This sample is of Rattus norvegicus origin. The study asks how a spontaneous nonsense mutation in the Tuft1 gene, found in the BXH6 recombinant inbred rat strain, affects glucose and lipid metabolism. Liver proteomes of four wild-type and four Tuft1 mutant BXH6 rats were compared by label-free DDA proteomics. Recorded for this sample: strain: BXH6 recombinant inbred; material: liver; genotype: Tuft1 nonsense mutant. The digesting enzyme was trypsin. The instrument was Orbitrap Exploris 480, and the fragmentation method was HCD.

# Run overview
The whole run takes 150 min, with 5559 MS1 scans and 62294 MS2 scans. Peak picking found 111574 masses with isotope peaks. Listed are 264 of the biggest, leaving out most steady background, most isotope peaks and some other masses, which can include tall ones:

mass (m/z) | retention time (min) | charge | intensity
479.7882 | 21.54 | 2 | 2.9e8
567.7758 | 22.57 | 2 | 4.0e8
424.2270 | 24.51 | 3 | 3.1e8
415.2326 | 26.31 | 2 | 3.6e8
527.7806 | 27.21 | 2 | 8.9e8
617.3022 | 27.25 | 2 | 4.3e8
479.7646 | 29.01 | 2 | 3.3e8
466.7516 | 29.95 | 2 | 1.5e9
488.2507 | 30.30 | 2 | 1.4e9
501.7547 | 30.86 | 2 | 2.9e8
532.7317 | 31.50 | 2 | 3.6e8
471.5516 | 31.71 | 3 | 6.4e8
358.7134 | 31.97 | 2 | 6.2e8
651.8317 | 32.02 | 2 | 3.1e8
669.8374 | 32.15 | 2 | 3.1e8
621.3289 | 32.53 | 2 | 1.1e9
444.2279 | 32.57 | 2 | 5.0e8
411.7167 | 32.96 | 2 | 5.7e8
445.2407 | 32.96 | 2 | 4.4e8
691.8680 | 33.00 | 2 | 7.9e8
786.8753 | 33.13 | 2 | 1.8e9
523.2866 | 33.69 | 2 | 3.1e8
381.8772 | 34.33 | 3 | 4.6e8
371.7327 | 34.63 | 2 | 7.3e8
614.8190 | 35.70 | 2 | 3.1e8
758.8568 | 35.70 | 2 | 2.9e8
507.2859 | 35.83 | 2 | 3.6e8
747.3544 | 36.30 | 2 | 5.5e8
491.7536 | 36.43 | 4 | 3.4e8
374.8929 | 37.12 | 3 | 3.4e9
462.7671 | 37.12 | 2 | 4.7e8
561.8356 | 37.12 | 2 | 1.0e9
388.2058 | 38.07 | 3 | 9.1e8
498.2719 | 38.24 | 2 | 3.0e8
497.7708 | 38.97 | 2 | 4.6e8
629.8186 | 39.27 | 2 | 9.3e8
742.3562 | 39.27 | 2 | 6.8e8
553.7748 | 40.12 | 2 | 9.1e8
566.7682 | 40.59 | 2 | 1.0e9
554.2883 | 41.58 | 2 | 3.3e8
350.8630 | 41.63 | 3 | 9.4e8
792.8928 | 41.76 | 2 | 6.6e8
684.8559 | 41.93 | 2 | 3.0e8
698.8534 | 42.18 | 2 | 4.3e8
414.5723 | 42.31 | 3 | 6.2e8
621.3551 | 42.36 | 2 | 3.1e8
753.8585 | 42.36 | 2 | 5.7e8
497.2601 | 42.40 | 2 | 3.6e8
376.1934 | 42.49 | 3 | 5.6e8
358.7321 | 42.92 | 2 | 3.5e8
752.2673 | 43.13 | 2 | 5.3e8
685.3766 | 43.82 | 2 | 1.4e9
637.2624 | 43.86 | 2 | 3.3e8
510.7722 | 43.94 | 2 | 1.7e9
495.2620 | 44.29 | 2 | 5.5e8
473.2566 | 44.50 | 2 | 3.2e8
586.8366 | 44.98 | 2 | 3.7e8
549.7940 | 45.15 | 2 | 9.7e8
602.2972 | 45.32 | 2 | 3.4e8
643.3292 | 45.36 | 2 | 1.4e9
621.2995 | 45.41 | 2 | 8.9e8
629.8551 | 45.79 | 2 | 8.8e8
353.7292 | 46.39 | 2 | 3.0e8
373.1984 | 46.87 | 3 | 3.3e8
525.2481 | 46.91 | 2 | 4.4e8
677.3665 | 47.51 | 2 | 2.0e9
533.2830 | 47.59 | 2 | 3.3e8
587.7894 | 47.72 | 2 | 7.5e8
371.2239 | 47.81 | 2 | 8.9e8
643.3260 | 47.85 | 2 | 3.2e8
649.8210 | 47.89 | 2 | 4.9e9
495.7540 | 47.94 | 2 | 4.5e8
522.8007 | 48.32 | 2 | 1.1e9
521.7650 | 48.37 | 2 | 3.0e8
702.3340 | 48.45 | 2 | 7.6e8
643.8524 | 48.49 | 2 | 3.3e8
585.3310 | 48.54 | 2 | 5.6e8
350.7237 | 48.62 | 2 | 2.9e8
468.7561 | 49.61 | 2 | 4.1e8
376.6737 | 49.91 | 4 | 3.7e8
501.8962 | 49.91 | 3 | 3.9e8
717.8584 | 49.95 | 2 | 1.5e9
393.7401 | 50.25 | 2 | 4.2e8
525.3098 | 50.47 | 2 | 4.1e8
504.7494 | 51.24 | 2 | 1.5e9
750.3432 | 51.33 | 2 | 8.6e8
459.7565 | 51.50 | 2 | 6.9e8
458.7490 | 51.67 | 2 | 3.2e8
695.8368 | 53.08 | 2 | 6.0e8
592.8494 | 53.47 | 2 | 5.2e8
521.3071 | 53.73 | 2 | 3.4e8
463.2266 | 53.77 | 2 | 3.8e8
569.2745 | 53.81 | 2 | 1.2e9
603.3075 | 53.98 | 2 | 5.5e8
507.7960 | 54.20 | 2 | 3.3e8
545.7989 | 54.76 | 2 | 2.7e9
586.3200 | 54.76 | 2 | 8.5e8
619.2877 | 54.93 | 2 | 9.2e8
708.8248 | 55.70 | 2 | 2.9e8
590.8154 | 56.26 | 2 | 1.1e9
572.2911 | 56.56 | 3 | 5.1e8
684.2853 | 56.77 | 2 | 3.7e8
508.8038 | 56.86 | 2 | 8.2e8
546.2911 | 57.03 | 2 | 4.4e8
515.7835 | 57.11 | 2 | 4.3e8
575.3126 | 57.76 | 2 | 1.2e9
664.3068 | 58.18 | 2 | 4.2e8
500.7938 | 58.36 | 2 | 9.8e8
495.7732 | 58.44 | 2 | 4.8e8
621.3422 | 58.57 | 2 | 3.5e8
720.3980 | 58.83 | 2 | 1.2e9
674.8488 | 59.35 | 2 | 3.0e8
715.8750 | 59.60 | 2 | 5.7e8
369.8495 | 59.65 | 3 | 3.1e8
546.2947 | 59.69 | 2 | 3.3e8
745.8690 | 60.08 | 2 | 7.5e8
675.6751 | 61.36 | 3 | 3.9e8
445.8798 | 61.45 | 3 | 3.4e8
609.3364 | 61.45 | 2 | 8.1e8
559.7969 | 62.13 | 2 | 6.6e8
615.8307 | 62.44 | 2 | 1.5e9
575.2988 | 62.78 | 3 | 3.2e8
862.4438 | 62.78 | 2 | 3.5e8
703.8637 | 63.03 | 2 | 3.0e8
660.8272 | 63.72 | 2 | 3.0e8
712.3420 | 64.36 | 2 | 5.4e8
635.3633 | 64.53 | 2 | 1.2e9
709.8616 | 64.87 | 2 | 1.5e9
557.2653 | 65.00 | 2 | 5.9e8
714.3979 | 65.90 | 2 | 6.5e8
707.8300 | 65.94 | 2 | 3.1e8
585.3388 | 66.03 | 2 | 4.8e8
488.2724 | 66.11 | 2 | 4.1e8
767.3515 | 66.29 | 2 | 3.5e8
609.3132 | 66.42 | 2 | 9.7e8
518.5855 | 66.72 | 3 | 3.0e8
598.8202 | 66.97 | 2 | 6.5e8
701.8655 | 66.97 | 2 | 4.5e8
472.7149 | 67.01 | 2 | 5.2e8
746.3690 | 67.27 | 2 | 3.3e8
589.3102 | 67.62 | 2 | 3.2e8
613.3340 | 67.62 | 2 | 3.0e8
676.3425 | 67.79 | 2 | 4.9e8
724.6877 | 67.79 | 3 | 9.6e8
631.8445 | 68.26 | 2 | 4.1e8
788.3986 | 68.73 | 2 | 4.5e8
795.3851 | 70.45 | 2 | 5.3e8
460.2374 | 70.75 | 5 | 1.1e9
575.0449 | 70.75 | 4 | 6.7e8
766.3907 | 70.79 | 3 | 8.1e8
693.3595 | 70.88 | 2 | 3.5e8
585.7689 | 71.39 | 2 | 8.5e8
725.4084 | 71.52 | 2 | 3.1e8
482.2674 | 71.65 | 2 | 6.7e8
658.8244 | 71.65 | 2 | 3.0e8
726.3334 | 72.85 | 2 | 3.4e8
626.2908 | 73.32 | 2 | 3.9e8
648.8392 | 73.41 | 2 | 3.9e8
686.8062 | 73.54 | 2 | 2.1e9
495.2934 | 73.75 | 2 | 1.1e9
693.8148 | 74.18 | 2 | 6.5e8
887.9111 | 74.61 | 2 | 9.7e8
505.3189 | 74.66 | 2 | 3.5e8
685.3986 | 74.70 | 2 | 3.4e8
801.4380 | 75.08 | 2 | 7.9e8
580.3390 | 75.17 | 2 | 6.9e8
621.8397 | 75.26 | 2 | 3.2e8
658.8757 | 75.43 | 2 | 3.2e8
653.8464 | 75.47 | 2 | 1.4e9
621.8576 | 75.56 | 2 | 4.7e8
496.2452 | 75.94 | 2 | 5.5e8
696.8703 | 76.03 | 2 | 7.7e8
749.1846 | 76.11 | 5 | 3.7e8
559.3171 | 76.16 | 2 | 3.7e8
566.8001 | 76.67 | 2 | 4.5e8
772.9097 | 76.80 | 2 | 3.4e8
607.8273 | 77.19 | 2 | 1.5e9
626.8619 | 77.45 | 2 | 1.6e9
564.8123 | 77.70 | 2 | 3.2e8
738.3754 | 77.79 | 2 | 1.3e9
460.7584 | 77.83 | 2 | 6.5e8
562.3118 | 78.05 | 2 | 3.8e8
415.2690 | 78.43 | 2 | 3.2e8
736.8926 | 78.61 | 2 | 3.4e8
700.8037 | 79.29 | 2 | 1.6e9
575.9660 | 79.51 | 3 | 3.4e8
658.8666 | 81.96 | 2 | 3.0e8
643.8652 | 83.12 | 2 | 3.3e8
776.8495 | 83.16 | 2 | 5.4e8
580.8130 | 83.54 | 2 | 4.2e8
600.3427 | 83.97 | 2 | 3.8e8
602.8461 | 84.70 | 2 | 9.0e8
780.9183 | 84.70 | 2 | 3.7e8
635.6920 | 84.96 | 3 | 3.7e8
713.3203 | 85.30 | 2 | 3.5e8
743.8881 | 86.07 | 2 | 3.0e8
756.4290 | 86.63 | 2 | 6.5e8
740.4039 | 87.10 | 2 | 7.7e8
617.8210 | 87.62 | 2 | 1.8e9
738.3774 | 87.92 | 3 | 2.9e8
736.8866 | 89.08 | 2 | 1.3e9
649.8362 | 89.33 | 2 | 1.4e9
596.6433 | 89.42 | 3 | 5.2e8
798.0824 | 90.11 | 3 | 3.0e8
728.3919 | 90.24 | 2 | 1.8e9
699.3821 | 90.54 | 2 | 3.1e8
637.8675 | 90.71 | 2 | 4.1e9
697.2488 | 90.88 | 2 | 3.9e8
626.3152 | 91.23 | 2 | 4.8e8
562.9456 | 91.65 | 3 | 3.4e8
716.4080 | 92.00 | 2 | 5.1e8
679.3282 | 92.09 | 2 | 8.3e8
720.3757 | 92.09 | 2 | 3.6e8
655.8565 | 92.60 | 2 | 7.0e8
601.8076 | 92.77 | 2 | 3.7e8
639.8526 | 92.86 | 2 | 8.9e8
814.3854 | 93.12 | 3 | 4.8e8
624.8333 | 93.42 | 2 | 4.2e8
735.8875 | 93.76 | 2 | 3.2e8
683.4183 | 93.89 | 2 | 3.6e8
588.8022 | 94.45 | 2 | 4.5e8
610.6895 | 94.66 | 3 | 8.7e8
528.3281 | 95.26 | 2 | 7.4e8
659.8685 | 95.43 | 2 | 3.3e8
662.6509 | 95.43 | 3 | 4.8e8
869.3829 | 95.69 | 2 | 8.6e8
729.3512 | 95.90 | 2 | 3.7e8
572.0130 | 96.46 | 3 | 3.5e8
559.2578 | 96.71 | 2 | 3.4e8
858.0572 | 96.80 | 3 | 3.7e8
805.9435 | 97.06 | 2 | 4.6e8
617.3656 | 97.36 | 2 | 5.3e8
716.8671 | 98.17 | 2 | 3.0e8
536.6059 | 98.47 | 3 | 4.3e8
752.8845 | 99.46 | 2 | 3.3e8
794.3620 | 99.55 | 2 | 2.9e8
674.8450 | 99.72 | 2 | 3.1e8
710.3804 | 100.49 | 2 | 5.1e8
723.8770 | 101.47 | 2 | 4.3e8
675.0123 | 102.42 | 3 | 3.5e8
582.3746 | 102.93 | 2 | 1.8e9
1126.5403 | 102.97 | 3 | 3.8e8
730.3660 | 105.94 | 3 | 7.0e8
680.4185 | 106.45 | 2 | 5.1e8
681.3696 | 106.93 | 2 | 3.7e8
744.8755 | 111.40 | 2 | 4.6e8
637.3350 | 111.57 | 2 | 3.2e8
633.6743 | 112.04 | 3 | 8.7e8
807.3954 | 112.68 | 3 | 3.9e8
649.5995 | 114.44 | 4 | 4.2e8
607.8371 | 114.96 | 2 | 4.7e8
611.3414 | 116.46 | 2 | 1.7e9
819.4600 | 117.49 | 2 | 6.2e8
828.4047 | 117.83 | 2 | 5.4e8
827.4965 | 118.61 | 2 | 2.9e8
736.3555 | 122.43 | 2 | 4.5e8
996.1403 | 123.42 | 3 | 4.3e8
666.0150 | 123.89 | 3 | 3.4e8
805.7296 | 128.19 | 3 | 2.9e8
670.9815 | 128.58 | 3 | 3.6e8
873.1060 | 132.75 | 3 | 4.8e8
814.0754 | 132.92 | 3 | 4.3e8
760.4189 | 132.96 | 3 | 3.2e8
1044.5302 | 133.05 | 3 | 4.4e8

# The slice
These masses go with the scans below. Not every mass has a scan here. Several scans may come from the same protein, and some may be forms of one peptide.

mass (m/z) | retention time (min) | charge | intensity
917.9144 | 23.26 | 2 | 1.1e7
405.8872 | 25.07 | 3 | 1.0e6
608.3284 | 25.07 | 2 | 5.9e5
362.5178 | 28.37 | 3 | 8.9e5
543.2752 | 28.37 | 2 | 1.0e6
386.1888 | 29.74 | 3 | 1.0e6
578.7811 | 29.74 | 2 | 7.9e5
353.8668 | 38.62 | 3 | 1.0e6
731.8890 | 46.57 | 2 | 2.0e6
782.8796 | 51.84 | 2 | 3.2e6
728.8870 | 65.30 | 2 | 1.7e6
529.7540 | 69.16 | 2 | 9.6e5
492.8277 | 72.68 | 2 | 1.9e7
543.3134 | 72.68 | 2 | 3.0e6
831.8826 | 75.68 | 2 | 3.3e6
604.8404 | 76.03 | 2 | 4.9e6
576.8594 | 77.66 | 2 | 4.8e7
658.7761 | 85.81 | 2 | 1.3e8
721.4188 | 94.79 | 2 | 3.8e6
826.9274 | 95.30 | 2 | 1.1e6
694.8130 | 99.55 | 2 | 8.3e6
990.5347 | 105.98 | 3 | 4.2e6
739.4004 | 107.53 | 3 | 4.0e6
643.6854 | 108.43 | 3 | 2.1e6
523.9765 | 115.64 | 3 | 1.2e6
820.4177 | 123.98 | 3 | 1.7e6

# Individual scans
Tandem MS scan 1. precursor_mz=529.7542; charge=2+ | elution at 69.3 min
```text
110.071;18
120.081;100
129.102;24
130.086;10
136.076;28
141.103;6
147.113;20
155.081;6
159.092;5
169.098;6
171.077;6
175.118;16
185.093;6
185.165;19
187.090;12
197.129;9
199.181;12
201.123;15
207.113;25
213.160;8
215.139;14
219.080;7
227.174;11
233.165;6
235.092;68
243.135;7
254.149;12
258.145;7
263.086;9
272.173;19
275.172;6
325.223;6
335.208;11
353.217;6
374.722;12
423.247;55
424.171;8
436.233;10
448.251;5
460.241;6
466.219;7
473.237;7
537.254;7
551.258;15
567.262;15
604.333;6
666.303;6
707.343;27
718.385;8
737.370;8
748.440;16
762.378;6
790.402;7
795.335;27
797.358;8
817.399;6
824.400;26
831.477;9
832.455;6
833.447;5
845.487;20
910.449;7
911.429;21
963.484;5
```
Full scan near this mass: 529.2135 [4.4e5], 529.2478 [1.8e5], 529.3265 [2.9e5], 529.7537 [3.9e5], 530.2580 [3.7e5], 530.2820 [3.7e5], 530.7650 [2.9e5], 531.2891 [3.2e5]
Fragment assignments: 147.113 -> y1 +K, 466.219 -> y4 +GC[+45.9877]L, 567.262 -> y5 +T, 737.370 -> y7 +GI, 824.400 -> y8 +S, 911.429 -> y9 +S, 129.102 -> y1-H2O, 130.086 -> y1-NH3, 207.113 -> a2, 258.145 -> int. SGI, 120.081 -> immonium F
Candidate: FSSGITGC[+45.9877]LK - firm

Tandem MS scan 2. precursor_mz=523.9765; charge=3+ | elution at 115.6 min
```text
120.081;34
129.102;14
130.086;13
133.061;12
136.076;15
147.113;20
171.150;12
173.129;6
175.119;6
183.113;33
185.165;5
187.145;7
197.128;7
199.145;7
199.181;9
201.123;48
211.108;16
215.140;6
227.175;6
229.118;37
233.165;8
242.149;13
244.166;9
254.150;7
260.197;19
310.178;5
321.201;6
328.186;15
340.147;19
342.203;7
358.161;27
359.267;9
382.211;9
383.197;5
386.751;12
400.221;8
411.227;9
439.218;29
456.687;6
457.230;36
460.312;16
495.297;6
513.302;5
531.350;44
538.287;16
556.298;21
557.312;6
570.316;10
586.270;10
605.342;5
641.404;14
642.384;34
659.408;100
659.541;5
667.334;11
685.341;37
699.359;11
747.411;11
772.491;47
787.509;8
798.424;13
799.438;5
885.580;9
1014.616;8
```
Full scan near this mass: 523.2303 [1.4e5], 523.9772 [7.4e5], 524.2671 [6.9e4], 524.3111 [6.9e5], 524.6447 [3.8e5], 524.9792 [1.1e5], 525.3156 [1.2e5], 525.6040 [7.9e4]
Fragment assignments: 147.113 -> y1 +K, 260.197 -> y2 +I, 359.267 -> y3 +V, 460.312 -> y4 +T, 531.350 -> y5 +A, 659.408 -> y6 +Q, 772.491 -> y7 +I, 386.751 -> y7^2+, 885.580 -> y8 +I, 1014.616 -> y9 +E, 229.118 -> b2 +EV, 358.161 -> b3 +E, 457.230 -> b4 +V, 556.298 -> b5 +V, 685.341 -> b6 +E, 798.424 -> b7 +I, 129.102 -> y1-H2O, 130.086 -> y1-NH3, 641.404 -> y6-H2O, 642.384 -> y6-NH3, 321.201 -> y6-H2O^2+, 211.108 -> b2-H2O, 340.147 -> b3-H2O, 439.218 -> b4-H2O, 538.287 -> b5-H2O, 667.334 -> b6-H2O, 201.123 -> a2, 171.150 -> int. VV-CO, 199.145 -> int. VV, 199.181 -> int. II-CO, 227.175 -> int. II, 242.149 -> int. IQ, 310.178 -> int. VEV-H2O, 328.186 -> int. VEV, 342.203 -> int. VEI, 400.221 -> int. QATV
Candidate: EVEVVEIIQATVIK - firm

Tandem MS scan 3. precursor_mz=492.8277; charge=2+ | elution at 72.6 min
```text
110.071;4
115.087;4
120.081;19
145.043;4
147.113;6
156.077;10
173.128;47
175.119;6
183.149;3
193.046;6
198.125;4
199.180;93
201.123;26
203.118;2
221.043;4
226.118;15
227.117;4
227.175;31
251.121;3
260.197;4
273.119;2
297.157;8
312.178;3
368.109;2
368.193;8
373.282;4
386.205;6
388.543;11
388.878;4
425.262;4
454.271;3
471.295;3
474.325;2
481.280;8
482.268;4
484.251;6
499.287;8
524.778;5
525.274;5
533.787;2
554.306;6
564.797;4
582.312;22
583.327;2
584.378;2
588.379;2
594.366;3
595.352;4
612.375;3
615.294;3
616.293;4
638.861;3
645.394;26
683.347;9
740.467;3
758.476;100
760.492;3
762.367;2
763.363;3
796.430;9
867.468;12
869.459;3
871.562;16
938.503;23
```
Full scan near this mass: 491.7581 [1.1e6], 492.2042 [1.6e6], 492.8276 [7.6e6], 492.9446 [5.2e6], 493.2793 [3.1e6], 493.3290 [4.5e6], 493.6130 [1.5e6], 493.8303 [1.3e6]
Fragment assignments: 147.113 -> y1 +K, 260.197 -> y2 +L, 373.282 -> y3 +L, 474.325 -> y4 +T, 645.394 -> y6 +GN, 758.476 -> y7 +L, 871.562 -> y8 +I, 227.175 -> b2 +II, 612.375 -> b6, 740.467 -> y7-H2O, 594.366 -> b6-H2O, 199.180 -> a2, 584.378 -> a6, 273.119 -> int. GNT, 386.205 -> int. LGNT
Candidate: IILGNTLLK - firm

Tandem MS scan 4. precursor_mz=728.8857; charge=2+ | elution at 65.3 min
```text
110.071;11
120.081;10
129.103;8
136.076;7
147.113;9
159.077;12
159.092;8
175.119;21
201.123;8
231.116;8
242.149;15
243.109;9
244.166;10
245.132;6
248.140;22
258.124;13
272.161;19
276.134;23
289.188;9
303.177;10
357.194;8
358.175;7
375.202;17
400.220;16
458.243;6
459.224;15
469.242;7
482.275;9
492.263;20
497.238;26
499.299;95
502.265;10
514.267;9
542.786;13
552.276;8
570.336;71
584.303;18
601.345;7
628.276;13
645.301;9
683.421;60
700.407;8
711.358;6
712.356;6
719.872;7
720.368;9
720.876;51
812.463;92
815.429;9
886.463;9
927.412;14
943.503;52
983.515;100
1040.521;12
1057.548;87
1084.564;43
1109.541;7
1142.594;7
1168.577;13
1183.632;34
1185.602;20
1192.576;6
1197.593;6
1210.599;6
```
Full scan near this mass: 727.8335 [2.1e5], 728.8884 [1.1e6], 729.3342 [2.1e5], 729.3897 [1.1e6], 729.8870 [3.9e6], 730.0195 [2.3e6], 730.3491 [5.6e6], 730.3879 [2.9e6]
Fragment assignments: 175.119 -> y1 +R, 303.177 -> y2 +Q, 499.299 -> y4 +PV, 570.336 -> y5 +A, 683.421 -> y6 +L, 812.463 -> y7 +E, 943.503 -> y8 +M, 1057.548 -> y9 +N, 1185.602 -> y10 +Q, 159.077 -> b2 +TG, 272.161 -> b3 +L, 400.220 -> b4 +Q, 514.267 -> b5 +N, 645.301 -> b6 +M, 482.275 -> y4-NH3, 1040.521 -> y9-NH3, 1168.577 -> y10-NH3, 584.303 -> y10-H2O^2+, 497.238 -> b5-NH3, 628.276 -> b6-NH3, 244.166 -> a3, 719.872 -> parent-H2O^2+, 720.368 -> parent-NH3^2+, 242.149 -> int. LQ, 243.109 -> int. QN
Candidate: TGLQNMELAPVQR - firm

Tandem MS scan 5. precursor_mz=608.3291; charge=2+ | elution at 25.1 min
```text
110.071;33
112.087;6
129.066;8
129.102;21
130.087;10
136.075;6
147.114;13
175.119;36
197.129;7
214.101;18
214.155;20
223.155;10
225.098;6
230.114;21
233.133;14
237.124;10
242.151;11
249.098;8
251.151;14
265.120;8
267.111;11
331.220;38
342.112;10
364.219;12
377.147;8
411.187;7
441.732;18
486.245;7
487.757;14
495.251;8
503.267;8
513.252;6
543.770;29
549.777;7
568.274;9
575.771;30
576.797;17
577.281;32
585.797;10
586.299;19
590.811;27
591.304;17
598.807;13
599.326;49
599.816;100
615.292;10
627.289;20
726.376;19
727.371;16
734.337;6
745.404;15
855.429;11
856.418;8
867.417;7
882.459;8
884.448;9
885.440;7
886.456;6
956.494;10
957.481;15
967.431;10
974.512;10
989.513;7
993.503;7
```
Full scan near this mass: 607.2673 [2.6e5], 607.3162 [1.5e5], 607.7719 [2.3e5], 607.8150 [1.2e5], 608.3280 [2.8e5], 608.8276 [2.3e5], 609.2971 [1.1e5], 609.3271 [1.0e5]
Fragment assignments: 175.119 -> y1 +R, 331.220 -> y2 +R, 503.267 -> y4 +GD, 745.404 -> y6 +LE, 974.512 -> y8 +TQ, 487.757 -> y8^2+, 242.151 -> b2 +QI, 885.440 -> b8, 486.245 -> y4-NH3, 615.292 -> y5-NH3, 727.371 -> y6-H2O, 855.429 -> y7-H2O, 856.418 -> y7-NH3, 956.494 -> y8-H2O, 957.481 -> y8-NH3, 867.417 -> b8-H2O, 214.155 -> a2, 599.326 -> parent-H2O^2+, 599.816 -> parent-NH3^2+, 112.087 -> immonium R-NH3
Candidate: QITQLEGDRR - firm

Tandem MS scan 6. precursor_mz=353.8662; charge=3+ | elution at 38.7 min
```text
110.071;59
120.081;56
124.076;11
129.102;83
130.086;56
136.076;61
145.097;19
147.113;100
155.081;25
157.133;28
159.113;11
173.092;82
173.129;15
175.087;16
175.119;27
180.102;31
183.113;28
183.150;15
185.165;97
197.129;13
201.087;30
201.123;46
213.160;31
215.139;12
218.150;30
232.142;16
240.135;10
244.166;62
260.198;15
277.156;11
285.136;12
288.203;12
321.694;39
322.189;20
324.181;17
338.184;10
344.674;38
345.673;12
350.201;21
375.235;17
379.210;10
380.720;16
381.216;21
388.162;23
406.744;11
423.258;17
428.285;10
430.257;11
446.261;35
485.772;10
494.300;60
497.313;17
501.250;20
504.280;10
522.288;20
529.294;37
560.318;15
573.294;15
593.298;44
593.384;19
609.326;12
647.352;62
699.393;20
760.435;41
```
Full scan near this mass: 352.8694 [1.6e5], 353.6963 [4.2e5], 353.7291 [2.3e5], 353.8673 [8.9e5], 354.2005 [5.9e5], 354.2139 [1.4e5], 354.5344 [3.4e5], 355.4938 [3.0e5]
Fragment assignments: 147.113 -> y1 +K, 260.198 -> y2 +I, 423.258 -> y3 +Y, 560.318 -> y4 +H, 647.352 -> y5 +S, 324.181 -> y5^2+, 760.435 -> y6 +L, 380.720 -> y6^2+, 430.257 -> y7^2+ +V, 201.087 -> b2 +AE, 129.102 -> y1-H2O, 130.086 -> y1-NH3, 485.772 -> y8-H2O^2+, 173.092 -> a2, 338.184 -> int. LSH, 388.162 -> int. SHY, 110.071 -> immonium H, 136.076 -> immonium Y
Candidate: AEVLSHYIK - firm

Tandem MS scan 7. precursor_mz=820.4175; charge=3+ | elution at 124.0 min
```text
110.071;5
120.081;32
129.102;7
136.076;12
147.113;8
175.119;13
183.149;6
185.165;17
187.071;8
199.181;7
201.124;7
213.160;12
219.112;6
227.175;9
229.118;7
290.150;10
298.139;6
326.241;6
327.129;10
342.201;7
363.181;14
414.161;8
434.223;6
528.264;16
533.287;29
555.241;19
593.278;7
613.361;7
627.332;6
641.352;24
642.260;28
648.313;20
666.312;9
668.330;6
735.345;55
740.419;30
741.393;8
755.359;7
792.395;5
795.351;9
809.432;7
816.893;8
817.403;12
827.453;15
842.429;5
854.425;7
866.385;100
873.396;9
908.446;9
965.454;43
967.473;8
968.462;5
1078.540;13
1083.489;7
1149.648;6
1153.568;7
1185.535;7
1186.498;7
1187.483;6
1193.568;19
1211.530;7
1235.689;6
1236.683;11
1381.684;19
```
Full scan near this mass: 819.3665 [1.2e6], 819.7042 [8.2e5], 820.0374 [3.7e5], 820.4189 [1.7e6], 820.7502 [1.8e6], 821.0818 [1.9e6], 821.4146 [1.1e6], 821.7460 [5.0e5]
Fragment assignments: 175.119 -> y1 +R, 363.181 -> y3 +GM, 533.287 -> y5 +GL, 648.313 -> y6 +D, 735.345 -> y7 +S, 866.385 -> y8 +M, 965.454 -> y9 +V, 1078.540 -> y10 +L, 1193.568 -> y11 +D, 816.893 -> y15^2+, 213.160 -> b2 +LV, 342.201 -> b3 +E, 528.264 -> b5 +EG, 641.352 -> b6 +I, 740.419 -> b7 +V, 827.453 -> b8 +S, 1153.568 -> b11 +PND, 1381.684 -> b13 +LD, 809.432 -> b8-H2O, 185.165 -> a2, 187.071 -> int. EG, 201.124 -> int. VE-CO, 229.118 -> int. VE, 327.129 -> int. PND, 414.161 -> int. SPND, 555.241 -> int. PNDLD
Candidate: LVEEGIVSPNDLDLVMSDGLGMR - firm

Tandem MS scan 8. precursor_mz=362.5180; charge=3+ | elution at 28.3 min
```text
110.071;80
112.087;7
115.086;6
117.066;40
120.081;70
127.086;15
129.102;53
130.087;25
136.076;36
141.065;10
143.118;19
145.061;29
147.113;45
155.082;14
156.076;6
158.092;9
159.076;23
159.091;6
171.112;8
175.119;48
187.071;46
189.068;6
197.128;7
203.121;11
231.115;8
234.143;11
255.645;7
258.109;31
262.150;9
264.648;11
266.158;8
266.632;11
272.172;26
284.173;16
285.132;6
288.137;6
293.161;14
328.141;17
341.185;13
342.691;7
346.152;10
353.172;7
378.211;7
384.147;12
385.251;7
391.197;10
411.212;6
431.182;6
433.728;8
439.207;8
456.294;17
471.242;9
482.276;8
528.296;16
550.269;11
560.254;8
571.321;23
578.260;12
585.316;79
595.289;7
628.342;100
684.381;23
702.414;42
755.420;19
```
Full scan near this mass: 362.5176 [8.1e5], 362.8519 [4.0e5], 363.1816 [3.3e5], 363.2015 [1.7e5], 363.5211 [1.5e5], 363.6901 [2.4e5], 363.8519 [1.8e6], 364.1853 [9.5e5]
Fragment assignments: 147.113 -> y1 +K, 284.173 -> y2 +H, 528.296 -> y4 +PF, 264.648 -> y4^2+, 585.316 -> y5 +G, 293.161 -> y5^2+, 684.381 -> y6 +V, 342.691 -> y6^2+, 755.420 -> y7 +A, 378.211 -> y7^2+, 471.242 -> y9^2+ +GE, 145.061 -> b2 +GS, 129.102 -> y1-H2O, 130.087 -> y1-NH3, 433.728 -> y8-H2O^2+, 384.147 -> b5-H2O, 117.066 -> a2, 258.109 -> int. GEA, 439.207 -> int. GPFH, 110.071 -> immonium H, 120.081 -> immonium F
Candidate: GSGEAVGPFHK - firm

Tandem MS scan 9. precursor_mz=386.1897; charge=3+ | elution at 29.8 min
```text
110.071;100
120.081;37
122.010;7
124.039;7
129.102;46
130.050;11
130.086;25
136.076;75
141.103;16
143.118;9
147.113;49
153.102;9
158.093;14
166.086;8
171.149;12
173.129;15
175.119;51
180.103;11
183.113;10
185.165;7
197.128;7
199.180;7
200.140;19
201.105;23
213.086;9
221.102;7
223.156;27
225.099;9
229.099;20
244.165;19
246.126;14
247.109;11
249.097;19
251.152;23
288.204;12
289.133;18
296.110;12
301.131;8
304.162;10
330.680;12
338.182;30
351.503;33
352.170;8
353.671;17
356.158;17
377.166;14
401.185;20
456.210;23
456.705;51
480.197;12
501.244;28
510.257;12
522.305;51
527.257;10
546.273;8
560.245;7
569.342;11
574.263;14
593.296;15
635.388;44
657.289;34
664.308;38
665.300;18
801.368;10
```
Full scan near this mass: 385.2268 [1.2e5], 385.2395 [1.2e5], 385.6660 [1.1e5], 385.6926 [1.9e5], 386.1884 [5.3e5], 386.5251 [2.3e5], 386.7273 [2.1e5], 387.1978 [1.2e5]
Fragment assignments: 175.119 -> y1 +R, 338.182 -> y2 +Y, 501.244 -> y3 +Y, 664.308 -> y4 +Y, 801.368 -> y5 +H, 401.185 -> y5^2+, 158.093 -> y1-NH3, 456.705 -> y6-NH3^2+, 200.140 -> a2, 110.071 -> immonium H, 136.076 -> immonium Y
Candidate: NLQHYYYR - firm

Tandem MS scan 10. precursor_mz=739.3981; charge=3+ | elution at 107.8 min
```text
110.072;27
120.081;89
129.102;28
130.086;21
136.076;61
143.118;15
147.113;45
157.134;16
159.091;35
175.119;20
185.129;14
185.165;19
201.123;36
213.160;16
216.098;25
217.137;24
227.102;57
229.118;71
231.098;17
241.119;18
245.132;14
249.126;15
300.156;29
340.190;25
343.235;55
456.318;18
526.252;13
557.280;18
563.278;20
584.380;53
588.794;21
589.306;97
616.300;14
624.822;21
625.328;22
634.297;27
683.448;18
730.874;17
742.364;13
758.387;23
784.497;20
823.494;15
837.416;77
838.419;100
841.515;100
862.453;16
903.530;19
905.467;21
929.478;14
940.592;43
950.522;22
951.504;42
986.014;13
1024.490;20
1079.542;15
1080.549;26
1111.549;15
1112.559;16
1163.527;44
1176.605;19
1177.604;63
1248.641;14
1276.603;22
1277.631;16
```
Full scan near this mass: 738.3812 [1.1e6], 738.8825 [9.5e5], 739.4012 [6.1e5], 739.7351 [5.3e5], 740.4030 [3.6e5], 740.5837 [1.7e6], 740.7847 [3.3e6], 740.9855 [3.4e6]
Fragment assignments: 147.113 -> y1 +K, 343.235 -> y3 +PV, 456.318 -> y4 +L, 584.380 -> y6 +GA, 683.448 -> y7 +V, 784.497 -> y8 +T, 841.515 -> y9 +G, 940.592 -> y10 +V, 634.297 -> b6, 1163.527 -> b12, 1276.603 -> b13 +I, 129.102 -> y1-H2O, 130.086 -> y1-NH3, 616.300 -> b6-H2O, 300.156 -> int. VAE, 120.081 -> immonium F, 159.091 -> immonium W
Candidate: GSGFWVAESGGQIVGTVGALPVK - good

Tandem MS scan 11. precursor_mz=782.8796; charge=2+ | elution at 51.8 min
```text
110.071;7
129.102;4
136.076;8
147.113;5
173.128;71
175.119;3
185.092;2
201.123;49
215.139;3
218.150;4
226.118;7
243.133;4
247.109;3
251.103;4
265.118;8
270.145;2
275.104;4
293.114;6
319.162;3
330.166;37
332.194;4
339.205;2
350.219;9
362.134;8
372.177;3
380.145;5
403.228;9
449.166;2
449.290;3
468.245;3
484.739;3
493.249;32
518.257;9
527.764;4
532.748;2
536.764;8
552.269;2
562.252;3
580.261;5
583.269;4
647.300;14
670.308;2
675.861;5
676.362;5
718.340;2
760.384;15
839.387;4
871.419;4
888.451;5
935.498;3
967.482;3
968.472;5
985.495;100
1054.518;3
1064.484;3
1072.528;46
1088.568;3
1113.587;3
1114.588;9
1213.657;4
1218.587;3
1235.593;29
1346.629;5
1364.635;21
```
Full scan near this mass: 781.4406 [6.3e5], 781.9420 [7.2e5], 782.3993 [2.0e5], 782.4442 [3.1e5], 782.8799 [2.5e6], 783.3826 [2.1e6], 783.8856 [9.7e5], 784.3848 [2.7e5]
Fragment assignments: 147.113 -> y1 +K, 218.150 -> y2 +A, 332.194 -> y3 +N, 403.228 -> y4 +A, 518.257 -> y5 +D, 647.300 -> y6 +E, 760.384 -> y7 +L, 888.451 -> y8 +Q, 985.495 -> y9 +P, 493.249 -> y9^2+, 1072.528 -> y10 +S, 536.764 -> y10^2+, 1235.593 -> y11 +Y, 1364.635 -> y12 +E, 201.123 -> b2 +SI, 330.166 -> b3 +E, 580.261 -> b5 +YS, 129.102 -> y1-H2O, 871.419 -> y8-NH3, 967.482 -> y9-H2O, 968.472 -> y9-NH3, 484.739 -> y9-NH3^2+, 1054.518 -> y10-H2O, 527.764 -> y10-H2O^2+, 1346.629 -> y12-H2O, 562.252 -> b5-H2O, 173.128 -> a2, 552.269 -> a5, 185.092 -> int. SP, 215.139 -> int. IE-CO, 226.118 -> int. PQ, 243.133 -> int. IE, 251.103 -> int. YS, 265.118 -> int. EY-CO, 275.104 -> int. EY-H2O, 293.114 -> int. EY, 339.205 -> int. PQL, 362.134 -> int. EYS-H2O, 380.145 -> int. EYS, 468.245 -> int. PQLE, 583.269 -> int. PQLED, 136.076 -> immonium Y
Candidate: SIEYSPQLEDANAK - firm

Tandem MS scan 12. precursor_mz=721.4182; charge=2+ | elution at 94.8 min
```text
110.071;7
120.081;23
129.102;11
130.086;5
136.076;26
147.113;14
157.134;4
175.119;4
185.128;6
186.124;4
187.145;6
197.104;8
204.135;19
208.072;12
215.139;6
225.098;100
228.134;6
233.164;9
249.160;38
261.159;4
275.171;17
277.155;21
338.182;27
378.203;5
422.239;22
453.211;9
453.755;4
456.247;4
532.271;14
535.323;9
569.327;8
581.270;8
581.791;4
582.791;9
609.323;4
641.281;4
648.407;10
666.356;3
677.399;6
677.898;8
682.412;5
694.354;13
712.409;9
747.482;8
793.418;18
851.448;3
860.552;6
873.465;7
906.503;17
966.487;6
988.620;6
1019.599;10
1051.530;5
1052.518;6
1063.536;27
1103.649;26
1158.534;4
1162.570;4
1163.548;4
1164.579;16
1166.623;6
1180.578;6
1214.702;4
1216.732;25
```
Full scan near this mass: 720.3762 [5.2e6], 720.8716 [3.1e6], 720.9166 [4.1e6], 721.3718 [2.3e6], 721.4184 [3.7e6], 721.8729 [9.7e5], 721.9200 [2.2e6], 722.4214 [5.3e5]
Fragment assignments: 147.113 -> y1 +K, 204.135 -> y2 +G, 275.171 -> y3 +A, 422.239 -> y4 +F, 535.323 -> y5 +I, 648.407 -> y6 +L, 747.482 -> y7 +V, 860.552 -> y8 +L, 988.620 -> y9 +Q, 1103.649 -> y10 +D, 1216.732 -> y11 +I, 677.399 -> y12^2+ +H, 225.098 -> b2 +SH, 338.182 -> b3 +I, 453.211 -> b4 +D, 581.270 -> b5 +Q, 694.354 -> b6 +L, 793.418 -> b7 +V, 906.503 -> b8 +L, 453.755 -> b8^2+, 1019.599 -> b9 +I, 129.102 -> y1-H2O, 130.086 -> y1-NH3, 186.124 -> y2-H2O, 197.104 -> a2, 666.356 -> a6, 712.409 -> parent-NH3^2+, 233.164 -> int. IF-CO, 261.159 -> int. IF, 456.247 -> int. DQLV, 110.071 -> immonium H, 120.081 -> immonium F, 677.898 -> y12^2+ 13C
Candidate: SHIDQLVLIFAGK via the M+1 peak - good

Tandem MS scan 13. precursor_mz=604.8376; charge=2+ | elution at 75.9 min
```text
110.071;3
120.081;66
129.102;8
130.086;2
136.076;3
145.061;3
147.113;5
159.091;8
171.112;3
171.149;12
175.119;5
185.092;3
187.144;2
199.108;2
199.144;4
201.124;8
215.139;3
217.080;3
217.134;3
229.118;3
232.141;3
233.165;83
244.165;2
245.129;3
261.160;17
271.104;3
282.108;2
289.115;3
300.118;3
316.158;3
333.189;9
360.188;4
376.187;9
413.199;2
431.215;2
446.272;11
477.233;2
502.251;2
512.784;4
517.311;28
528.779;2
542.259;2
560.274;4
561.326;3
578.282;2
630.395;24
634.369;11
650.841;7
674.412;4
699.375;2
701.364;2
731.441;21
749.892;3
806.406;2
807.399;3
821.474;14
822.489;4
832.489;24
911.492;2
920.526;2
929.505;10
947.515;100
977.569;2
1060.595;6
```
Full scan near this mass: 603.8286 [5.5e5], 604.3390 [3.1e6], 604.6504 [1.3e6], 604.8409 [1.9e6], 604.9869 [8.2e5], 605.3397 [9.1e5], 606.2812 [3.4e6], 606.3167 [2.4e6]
Fragment assignments: 147.113 -> y1 +K, 561.326 -> y5, 674.412 -> y6 +I, 821.474 -> y7 +F, 977.569 -> y9 +GV, 145.061 -> b2 +SG, 289.115 -> b4 +SG, 129.102 -> y1-H2O, 130.086 -> y1-NH3, 271.104 -> b4-H2O, 120.081 -> immonium F
Candidate: SGSGVFISDIVK - good
Apparently also in the isolation window: FIDTTLAITGR/2 at m/z 604.34, with 175.119 -> y1, 232.141 -> y2, 261.160 -> b2, 333.189 -> y3, 376.187 -> b3, 446.272 -> y4, 477.233 -> b4, 517.311 -> y5, 578.282 -> b5, 630.395 -> y6, 731.441 -> y7, 832.489 -> y8, 947.515 -> y9, 1060.595 -> y10

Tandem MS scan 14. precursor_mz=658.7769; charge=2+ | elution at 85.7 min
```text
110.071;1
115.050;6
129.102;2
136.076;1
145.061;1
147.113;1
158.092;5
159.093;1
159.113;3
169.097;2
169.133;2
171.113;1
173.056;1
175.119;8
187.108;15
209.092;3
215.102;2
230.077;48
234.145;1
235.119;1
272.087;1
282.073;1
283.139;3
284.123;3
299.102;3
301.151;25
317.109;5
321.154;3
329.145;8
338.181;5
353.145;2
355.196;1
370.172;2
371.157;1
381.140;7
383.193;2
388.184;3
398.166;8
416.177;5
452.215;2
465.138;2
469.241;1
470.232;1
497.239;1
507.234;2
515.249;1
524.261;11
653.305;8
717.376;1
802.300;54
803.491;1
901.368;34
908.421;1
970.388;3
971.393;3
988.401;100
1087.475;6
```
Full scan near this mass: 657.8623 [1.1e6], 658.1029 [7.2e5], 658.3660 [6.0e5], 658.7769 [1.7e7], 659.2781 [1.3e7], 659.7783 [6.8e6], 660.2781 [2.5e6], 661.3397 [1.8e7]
Fragment assignments: 175.119 -> y1 +R, 338.181 -> y2 +Y, 524.261 -> y3 +W, 653.305 -> y4 +E, 802.300 -> y5 +C[+45.9877], 901.368 -> y6 +V, 988.401 -> y7 +S, 1087.475 -> y8 +V, 115.050 -> b2 +GG, 230.077 -> b3 +D, 329.145 -> b4 +V, 416.177 -> b5 +S, 515.249 -> b6 +V, 158.092 -> y1-NH3, 321.154 -> y2-NH3, 507.234 -> y3-NH3, 970.388 -> y7-H2O, 398.166 -> b5-H2O, 497.239 -> b6-H2O, 301.151 -> a4, 388.184 -> a5, 145.061 -> int. GD-CO, 159.113 -> int. VS-CO, 169.097 -> int. VS-H2O, 173.056 -> int. GD, 187.108 -> int. VS, 215.102 -> int. DV, 136.076 -> immonium Y, 159.093 -> immonium W, 971.393 -> y7-H2O 13C
Candidate: GGDVSVC[+45.9877]EWYR - firm

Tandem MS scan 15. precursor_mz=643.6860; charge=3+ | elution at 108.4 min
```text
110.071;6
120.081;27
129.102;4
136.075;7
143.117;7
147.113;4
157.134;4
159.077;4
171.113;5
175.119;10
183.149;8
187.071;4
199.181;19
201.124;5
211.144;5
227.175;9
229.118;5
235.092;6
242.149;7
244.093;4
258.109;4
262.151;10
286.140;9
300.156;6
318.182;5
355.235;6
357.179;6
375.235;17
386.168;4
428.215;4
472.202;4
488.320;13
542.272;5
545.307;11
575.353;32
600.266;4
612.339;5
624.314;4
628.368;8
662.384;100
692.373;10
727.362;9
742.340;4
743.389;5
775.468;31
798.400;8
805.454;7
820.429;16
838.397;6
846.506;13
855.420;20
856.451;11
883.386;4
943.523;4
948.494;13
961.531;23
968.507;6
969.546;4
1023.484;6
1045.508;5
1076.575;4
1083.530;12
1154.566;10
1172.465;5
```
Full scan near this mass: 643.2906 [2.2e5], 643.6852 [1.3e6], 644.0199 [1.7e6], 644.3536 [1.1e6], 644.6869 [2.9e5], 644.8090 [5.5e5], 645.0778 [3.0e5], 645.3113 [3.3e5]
Fragment assignments: 175.119 -> y1 +R, 262.151 -> y2 +S, 375.235 -> y3 +I, 488.320 -> y4 +I, 575.353 -> y5 +S, 662.384 -> y6 +S, 775.468 -> y7 +L, 846.506 -> y8 +A, 961.531 -> y9 +D, 227.175 -> b2 +II, 355.235 -> b3 +Q, 612.339 -> b5 +EQ, 727.362 -> b6 +D, 798.400 -> b7 +A, 855.420 -> b8 +G, 968.507 -> b9 +L, 1083.530 -> b10 +D, 1154.566 -> b11 +A, 943.523 -> y9-H2O, 838.397 -> b8-NH3, 199.181 -> a2, 143.117 -> int. GL-CO, 159.077 -> int. DA-CO, 171.113 -> int. GL, 187.071 -> int. DA, 201.124 -> int. LS, 229.118 -> int. LD, 242.149 -> int. IQ, 244.093 -> int. QD, 258.109 -> int. QE, 286.140 -> int. GLD, 300.156 -> int. LDA, 357.179 -> int. DAGL, 386.168 -> int. QEQ
Candidate: IIQEQDAGLDALSSIISR - firm

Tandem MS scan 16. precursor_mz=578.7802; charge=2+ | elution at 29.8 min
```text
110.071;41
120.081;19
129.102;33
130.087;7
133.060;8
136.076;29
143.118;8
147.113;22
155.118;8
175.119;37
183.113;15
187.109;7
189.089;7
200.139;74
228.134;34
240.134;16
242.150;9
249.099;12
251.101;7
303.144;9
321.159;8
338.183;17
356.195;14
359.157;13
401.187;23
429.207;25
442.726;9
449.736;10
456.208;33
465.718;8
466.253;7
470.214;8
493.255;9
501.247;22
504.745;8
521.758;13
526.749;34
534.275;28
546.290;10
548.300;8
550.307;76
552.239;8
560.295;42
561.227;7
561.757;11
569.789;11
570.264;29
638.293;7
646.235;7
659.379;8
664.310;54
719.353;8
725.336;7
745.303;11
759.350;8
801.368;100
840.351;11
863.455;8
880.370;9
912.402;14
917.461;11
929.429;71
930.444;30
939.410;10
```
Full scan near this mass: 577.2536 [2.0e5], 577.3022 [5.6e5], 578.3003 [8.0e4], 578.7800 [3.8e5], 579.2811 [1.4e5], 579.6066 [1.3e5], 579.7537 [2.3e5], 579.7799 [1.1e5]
Same neutral mass as scan 9, at another charge and at about the same time. Recurring here: that scan's y1, y2, y3, y4, y5 and y5^2+.
Fragment assignments: 175.119 -> y1 +R, 338.183 -> y2 +Y, 501.247 -> y3 +Y, 664.310 -> y4 +Y, 801.368 -> y5 +H, 401.187 -> y5^2+, 929.429 -> y6 +Q, 521.758 -> y7^2+ +L, 228.134 -> b2 +NL, 356.195 -> b3 +Q, 493.255 -> b4 +H, 321.159 -> y2-NH3, 912.402 -> y6-NH3, 200.139 -> a2, 570.264 -> parent-NH3^2+, 242.150 -> int. LQ, 110.071 -> immonium H, 136.076 -> immonium Y
Candidate: NLQHYYYR - firm

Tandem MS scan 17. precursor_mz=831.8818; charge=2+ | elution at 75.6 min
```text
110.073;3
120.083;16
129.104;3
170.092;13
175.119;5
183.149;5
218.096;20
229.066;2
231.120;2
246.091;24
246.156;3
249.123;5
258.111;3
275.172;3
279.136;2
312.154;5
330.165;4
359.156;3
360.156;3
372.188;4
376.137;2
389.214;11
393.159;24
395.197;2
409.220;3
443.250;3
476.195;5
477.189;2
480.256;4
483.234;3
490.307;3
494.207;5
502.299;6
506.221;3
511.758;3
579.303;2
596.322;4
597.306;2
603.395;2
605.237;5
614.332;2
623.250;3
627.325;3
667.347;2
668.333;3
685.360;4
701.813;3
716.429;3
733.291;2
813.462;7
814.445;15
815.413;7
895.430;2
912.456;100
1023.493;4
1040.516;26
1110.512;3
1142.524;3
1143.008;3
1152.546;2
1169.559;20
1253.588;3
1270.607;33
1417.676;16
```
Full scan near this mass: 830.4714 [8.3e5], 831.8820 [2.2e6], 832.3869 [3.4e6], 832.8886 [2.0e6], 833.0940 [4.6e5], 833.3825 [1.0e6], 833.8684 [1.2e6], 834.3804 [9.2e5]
Fragment assignments: 175.119 -> y1 +R, 246.156 -> y2 +A, 409.220 -> y3 +Y, 480.256 -> y4 +A, 627.325 -> y5 +F, 815.413 -> y7 +ST, 912.456 -> y8 +P, 1040.516 -> y9 +Q, 1169.559 -> y10 +E, 1270.607 -> y11 +T, 1417.676 -> y12 +F, 246.091 -> b2 +NM, 393.159 -> b3 +F, 494.207 -> b4 +T, 623.250 -> b5 +E, 895.430 -> y8-NH3, 1023.493 -> y9-NH3, 511.758 -> y9-H2O^2+, 1253.588 -> y11-NH3, 229.066 -> b2-NH3, 376.137 -> b3-NH3, 476.195 -> b4-H2O, 605.237 -> b5-H2O, 733.291 -> b6-H2O, 218.096 -> a2, 249.123 -> int. FT, 258.111 -> int. EQ, 359.156 -> int. TEQ, 506.221 -> int. FTEQ, 120.083 -> immonium F
Candidate: NMFTEQPSTFAYAR - firm

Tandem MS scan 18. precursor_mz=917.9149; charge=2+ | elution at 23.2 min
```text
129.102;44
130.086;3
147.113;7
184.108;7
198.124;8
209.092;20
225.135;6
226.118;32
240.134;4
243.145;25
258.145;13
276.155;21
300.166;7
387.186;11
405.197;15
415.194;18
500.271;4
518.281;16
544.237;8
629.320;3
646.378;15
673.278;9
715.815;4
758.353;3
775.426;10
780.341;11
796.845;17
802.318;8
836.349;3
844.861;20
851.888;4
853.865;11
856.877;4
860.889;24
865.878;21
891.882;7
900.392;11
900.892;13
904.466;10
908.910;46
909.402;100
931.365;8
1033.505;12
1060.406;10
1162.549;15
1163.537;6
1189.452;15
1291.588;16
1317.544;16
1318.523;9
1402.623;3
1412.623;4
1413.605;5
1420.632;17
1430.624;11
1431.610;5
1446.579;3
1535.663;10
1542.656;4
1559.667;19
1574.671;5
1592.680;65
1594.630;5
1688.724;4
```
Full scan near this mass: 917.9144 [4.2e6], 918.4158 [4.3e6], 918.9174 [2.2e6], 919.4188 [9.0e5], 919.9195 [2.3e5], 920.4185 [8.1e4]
Fragment assignments: 147.113 -> y1 +K, 276.155 -> y2 +E, 405.197 -> y3 +E, 518.281 -> y4 +L, 646.378 -> y5 +K, 775.426 -> y6 +E, 904.466 -> y7 +E, 1033.505 -> y8 +E, 1162.549 -> y9 +E, 1291.588 -> y10 +E, 1420.632 -> y11 +E, 1535.663 -> y12 +D, 1592.680 -> y13 +G, 796.845 -> y13^2+, 860.889 -> y14^2+ +K, 243.145 -> b2 +NK, 300.166 -> b3 +G, 415.194 -> b4 +D, 544.237 -> b5 +E, 673.278 -> b6 +E, 802.318 -> b7 +E, 931.365 -> b8 +E, 1060.406 -> b9 +E, 1189.452 -> b10 +E, 1317.544 -> b11 +K, 1430.624 -> b12 +L, 715.815 -> b12^2+, 1559.667 -> b13 +E, 780.341 -> b13^2+, 1688.724 -> b14 +E, 844.861 -> b14^2+, 129.102 -> y1-H2O, 130.086 -> y1-NH3, 258.145 -> y2-H2O, 387.186 -> y3-H2O, 500.271 -> y4-H2O, 1402.623 -> y11-H2O, 1574.671 -> y13-H2O, 851.888 -> y14-H2O^2+, 225.135 -> b2-H2O, 226.118 -> b2-NH3, 1412.623 -> b12-H2O, 1413.605 -> b12-NH3, 1542.656 -> b13-NH3, 836.349 -> b14-NH3^2+, 908.910 -> parent-H2O^2+, 909.402 -> parent-NH3^2+
Candidate: NKGDEEEEEEKLEEK - firm

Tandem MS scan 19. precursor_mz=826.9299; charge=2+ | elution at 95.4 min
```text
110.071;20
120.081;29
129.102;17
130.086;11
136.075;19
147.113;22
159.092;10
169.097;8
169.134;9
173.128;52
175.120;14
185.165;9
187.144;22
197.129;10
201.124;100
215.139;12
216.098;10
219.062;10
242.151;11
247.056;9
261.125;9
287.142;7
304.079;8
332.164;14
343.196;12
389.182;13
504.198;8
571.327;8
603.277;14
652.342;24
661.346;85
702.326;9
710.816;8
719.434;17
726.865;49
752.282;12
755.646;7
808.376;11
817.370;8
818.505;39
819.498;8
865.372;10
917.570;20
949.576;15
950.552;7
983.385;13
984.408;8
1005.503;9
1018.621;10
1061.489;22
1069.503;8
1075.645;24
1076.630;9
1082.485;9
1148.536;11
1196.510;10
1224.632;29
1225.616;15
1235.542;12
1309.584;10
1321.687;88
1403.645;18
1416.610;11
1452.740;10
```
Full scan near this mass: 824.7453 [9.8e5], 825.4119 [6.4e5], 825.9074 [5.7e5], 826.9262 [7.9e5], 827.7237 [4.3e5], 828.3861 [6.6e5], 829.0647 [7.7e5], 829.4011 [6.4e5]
Fragment assignments: 147.113 -> y1 +K, 719.434 -> y7, 818.505 -> y8 +V, 917.570 -> y9 +V, 1018.621 -> y10 +T, 1075.645 -> y11 +G, 1224.632 -> y12 +C[+45.9877], 1321.687 -> y13 +P, 661.346 -> y13^2+, 1452.740 -> y14 +M, 726.865 -> y14^2+, 201.124 -> b2 +TV, 332.164 -> b3 +M, 129.102 -> y1-H2O, 130.086 -> y1-NH3, 652.342 -> y13-H2O^2+, 173.128 -> a2, 219.062 -> int. PC[+45.9877]-CO, 247.056 -> int. PC[+45.9877], 304.079 -> int. PC[+45.9877]G, 504.198 -> int. PC[+45.9877]GTV
Candidate: TVMPC[+45.9877]GTVVTTVTAVK - firm

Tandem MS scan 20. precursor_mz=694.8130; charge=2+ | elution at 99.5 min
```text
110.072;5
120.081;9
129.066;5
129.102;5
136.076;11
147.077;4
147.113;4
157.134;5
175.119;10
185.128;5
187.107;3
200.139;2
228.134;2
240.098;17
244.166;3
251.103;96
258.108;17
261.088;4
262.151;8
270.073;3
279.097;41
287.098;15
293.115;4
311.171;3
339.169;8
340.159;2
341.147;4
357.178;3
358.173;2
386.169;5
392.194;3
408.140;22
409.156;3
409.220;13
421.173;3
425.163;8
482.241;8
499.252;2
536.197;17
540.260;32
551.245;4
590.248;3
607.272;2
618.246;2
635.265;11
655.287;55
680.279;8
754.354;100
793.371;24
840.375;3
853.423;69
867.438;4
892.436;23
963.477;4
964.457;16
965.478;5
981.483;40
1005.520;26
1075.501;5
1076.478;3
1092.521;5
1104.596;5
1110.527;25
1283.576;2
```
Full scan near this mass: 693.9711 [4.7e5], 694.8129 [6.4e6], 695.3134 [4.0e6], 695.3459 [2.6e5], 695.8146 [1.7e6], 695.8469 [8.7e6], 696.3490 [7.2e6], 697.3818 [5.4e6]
Fragment assignments: 175.119 -> y1 +R, 262.151 -> y2 +S, 409.220 -> y3 +F, 540.260 -> y4 +M, 655.287 -> y5 +D, 754.354 -> y6 +V, 853.423 -> y7 +V, 981.483 -> y8 +Q, 1110.527 -> y9 +E, 279.097 -> b2 +DY, 408.140 -> b3 +E, 536.197 -> b4 +Q, 635.265 -> b5 +V, 392.194 -> y3-NH3, 963.477 -> y8-H2O, 964.457 -> y8-NH3, 482.241 -> y8-H2O^2+, 1092.521 -> y9-H2O, 261.088 -> b2-H2O, 618.246 -> b5-NH3, 251.103 -> a2, 607.272 -> a5, 200.139 -> int. QV-CO, 228.134 -> int. QV, 240.098 -> int. EQ-H2O, 258.108 -> int. EQ, 293.115 -> int. YE, 339.169 -> int. EQV-H2O, 357.178 -> int. EQV, 421.173 -> int. YEQ, 120.081 -> immonium F, 136.076 -> immonium Y
Candidate: DYEQVVDMFSR - firm

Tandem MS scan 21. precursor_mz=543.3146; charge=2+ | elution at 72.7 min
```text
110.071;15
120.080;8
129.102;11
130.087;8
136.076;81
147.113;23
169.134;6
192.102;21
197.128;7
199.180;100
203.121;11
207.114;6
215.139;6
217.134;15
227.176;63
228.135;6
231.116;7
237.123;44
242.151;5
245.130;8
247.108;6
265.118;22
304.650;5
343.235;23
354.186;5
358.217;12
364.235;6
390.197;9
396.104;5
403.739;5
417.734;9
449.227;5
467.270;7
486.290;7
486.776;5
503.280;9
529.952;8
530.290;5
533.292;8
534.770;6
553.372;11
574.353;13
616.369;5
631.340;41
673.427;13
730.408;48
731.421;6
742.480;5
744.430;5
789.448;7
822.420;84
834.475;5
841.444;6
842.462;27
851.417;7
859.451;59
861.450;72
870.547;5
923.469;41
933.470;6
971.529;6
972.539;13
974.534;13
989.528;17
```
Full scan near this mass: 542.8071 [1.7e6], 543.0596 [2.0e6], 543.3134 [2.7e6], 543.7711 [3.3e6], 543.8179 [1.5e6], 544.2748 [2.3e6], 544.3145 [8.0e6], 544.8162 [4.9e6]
Fragment assignments: 147.113 -> y1 +K, 390.197 -> y3 +NE, 503.280 -> y4 +L, 616.369 -> y5 +L, 730.408 -> y6 +N, 859.451 -> y7 +E, 972.539 -> y8 +L, 486.776 -> y8^2+, 227.176 -> b2 +LL, 129.102 -> y1-H2O, 130.087 -> y1-NH3, 841.444 -> y7-H2O, 199.180 -> a2
Candidate: LLENLLNEK - firm

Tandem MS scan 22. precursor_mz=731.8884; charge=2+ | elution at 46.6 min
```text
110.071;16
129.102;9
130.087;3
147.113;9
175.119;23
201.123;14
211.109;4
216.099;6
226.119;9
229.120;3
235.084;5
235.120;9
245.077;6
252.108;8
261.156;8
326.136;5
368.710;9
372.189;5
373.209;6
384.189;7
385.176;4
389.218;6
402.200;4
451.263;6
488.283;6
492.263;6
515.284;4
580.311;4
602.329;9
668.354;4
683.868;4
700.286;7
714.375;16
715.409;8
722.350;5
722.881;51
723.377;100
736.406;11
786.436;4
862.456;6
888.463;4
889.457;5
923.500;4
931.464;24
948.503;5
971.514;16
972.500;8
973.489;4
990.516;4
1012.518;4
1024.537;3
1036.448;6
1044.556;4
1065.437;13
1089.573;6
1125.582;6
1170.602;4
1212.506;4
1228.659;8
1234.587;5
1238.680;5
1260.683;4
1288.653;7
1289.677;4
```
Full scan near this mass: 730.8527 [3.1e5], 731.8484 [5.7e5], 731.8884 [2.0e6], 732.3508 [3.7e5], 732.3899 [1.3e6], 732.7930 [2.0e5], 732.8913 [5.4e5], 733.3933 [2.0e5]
Fragment assignments: 175.119 -> y1 +R, 451.263 -> y3 +YL, 580.311 -> y4 +E, 736.406 -> y5 +R, 948.503 -> y7 +PD, 216.099 -> b2 +QS, 402.200 -> b4 +SV, 515.284 -> b5 +I, 1012.518 -> b9, 1288.653 -> b11 +YL, 931.464 -> y7-NH3, 1044.556 -> y8-NH3, 384.189 -> b4-H2O, 385.176 -> b4-NH3, 722.881 -> parent-H2O^2+, 723.377 -> parent-NH3^2+
Candidate: QSSVIPDREYLR - firm
Apparently also in the isolation window: EVDEQM[+15.9949]LNVQNK/2 at m/z 731.85, with 147.113 -> y1, 229.120 -> b2, 261.156 -> y2, 389.218 -> y3, 488.283 -> y4, 602.329 -> y5, 715.409 -> y6

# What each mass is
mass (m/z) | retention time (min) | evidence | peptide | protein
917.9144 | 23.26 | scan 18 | NKGDEEEEEEKLEEK | Canx
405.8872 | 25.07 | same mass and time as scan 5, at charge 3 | QITQLEGDRR | Stx8
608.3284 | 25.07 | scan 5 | QITQLEGDRR | Stx8
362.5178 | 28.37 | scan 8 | GSGEAVGPFHK | Avpr1a
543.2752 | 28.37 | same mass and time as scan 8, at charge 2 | GSGEAVGPFHK | Avpr1a
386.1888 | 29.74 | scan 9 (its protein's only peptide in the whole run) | NLQHYYYR | Sgsh (rests on one peptide)
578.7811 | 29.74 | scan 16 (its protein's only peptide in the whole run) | NLQHYYYR | Sgsh (rests on one peptide)
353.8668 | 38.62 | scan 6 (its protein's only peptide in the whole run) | AEVLSHYIK | Ralgps2 (rests on one peptide)
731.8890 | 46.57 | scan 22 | QSSVIPDREYLR | Pnpo
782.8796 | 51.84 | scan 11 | SIEYSPQLEDANAK | Hspg2
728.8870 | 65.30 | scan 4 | TGLQNMELAPVQR | Llgl2
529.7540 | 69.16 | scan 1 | FSSGITGC[+45.9877]LK | Hspg2
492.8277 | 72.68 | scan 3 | IILGNTLLK | Aadac
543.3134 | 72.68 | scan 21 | LLENLLNEK | Mtus1
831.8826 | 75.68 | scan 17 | NMFTEQPSTFAYAR | Slc25a21
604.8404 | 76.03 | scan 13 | SGSGVFISDIVK | Patj
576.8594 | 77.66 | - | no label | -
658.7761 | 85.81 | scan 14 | GGDVSVC[+45.9877]EWYR | RCG63044 (A6HV08)
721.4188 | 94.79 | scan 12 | SHIDQLVLIFAGK via the M+1 peak | a variant or close relative of Ubqln2
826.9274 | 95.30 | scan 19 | TVMPC[+45.9877]GTVVTTVTAVK | C2cd2
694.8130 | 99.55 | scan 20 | DYEQVVDMFSR | Nat8
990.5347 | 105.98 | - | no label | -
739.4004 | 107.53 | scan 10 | GSGFWVAESGGQIVGTVGALPVK | Nat8
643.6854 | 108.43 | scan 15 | IIQEQDAGLDALSSIISR | Stx8
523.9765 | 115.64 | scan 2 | EVEVVEIIQATVIK | Mvp
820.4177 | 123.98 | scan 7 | LVEEGIVSPNDLDLVMSDGLGMR | Cryl1

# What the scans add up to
- Scans 1 and 11: 2 peptides of Heparan sulfate proteoglycan 2 (Hspg2, F1LTJ5). These scans cover residues 93-106 and 4365-4374 of its 4408 residues.
- Scans 5 and 15: 2 peptides of Syntaxin-8 (Stx8, Q9Z2Q7). These scans cover residues 70-79 and 147-164 of its 236 residues.
- Scans 10 and 20: 2 peptides of N-acetyltransferase 8 (Nat8, Q9QXT3). These scans cover residues 13-23 and 106-128 of its 222 residues.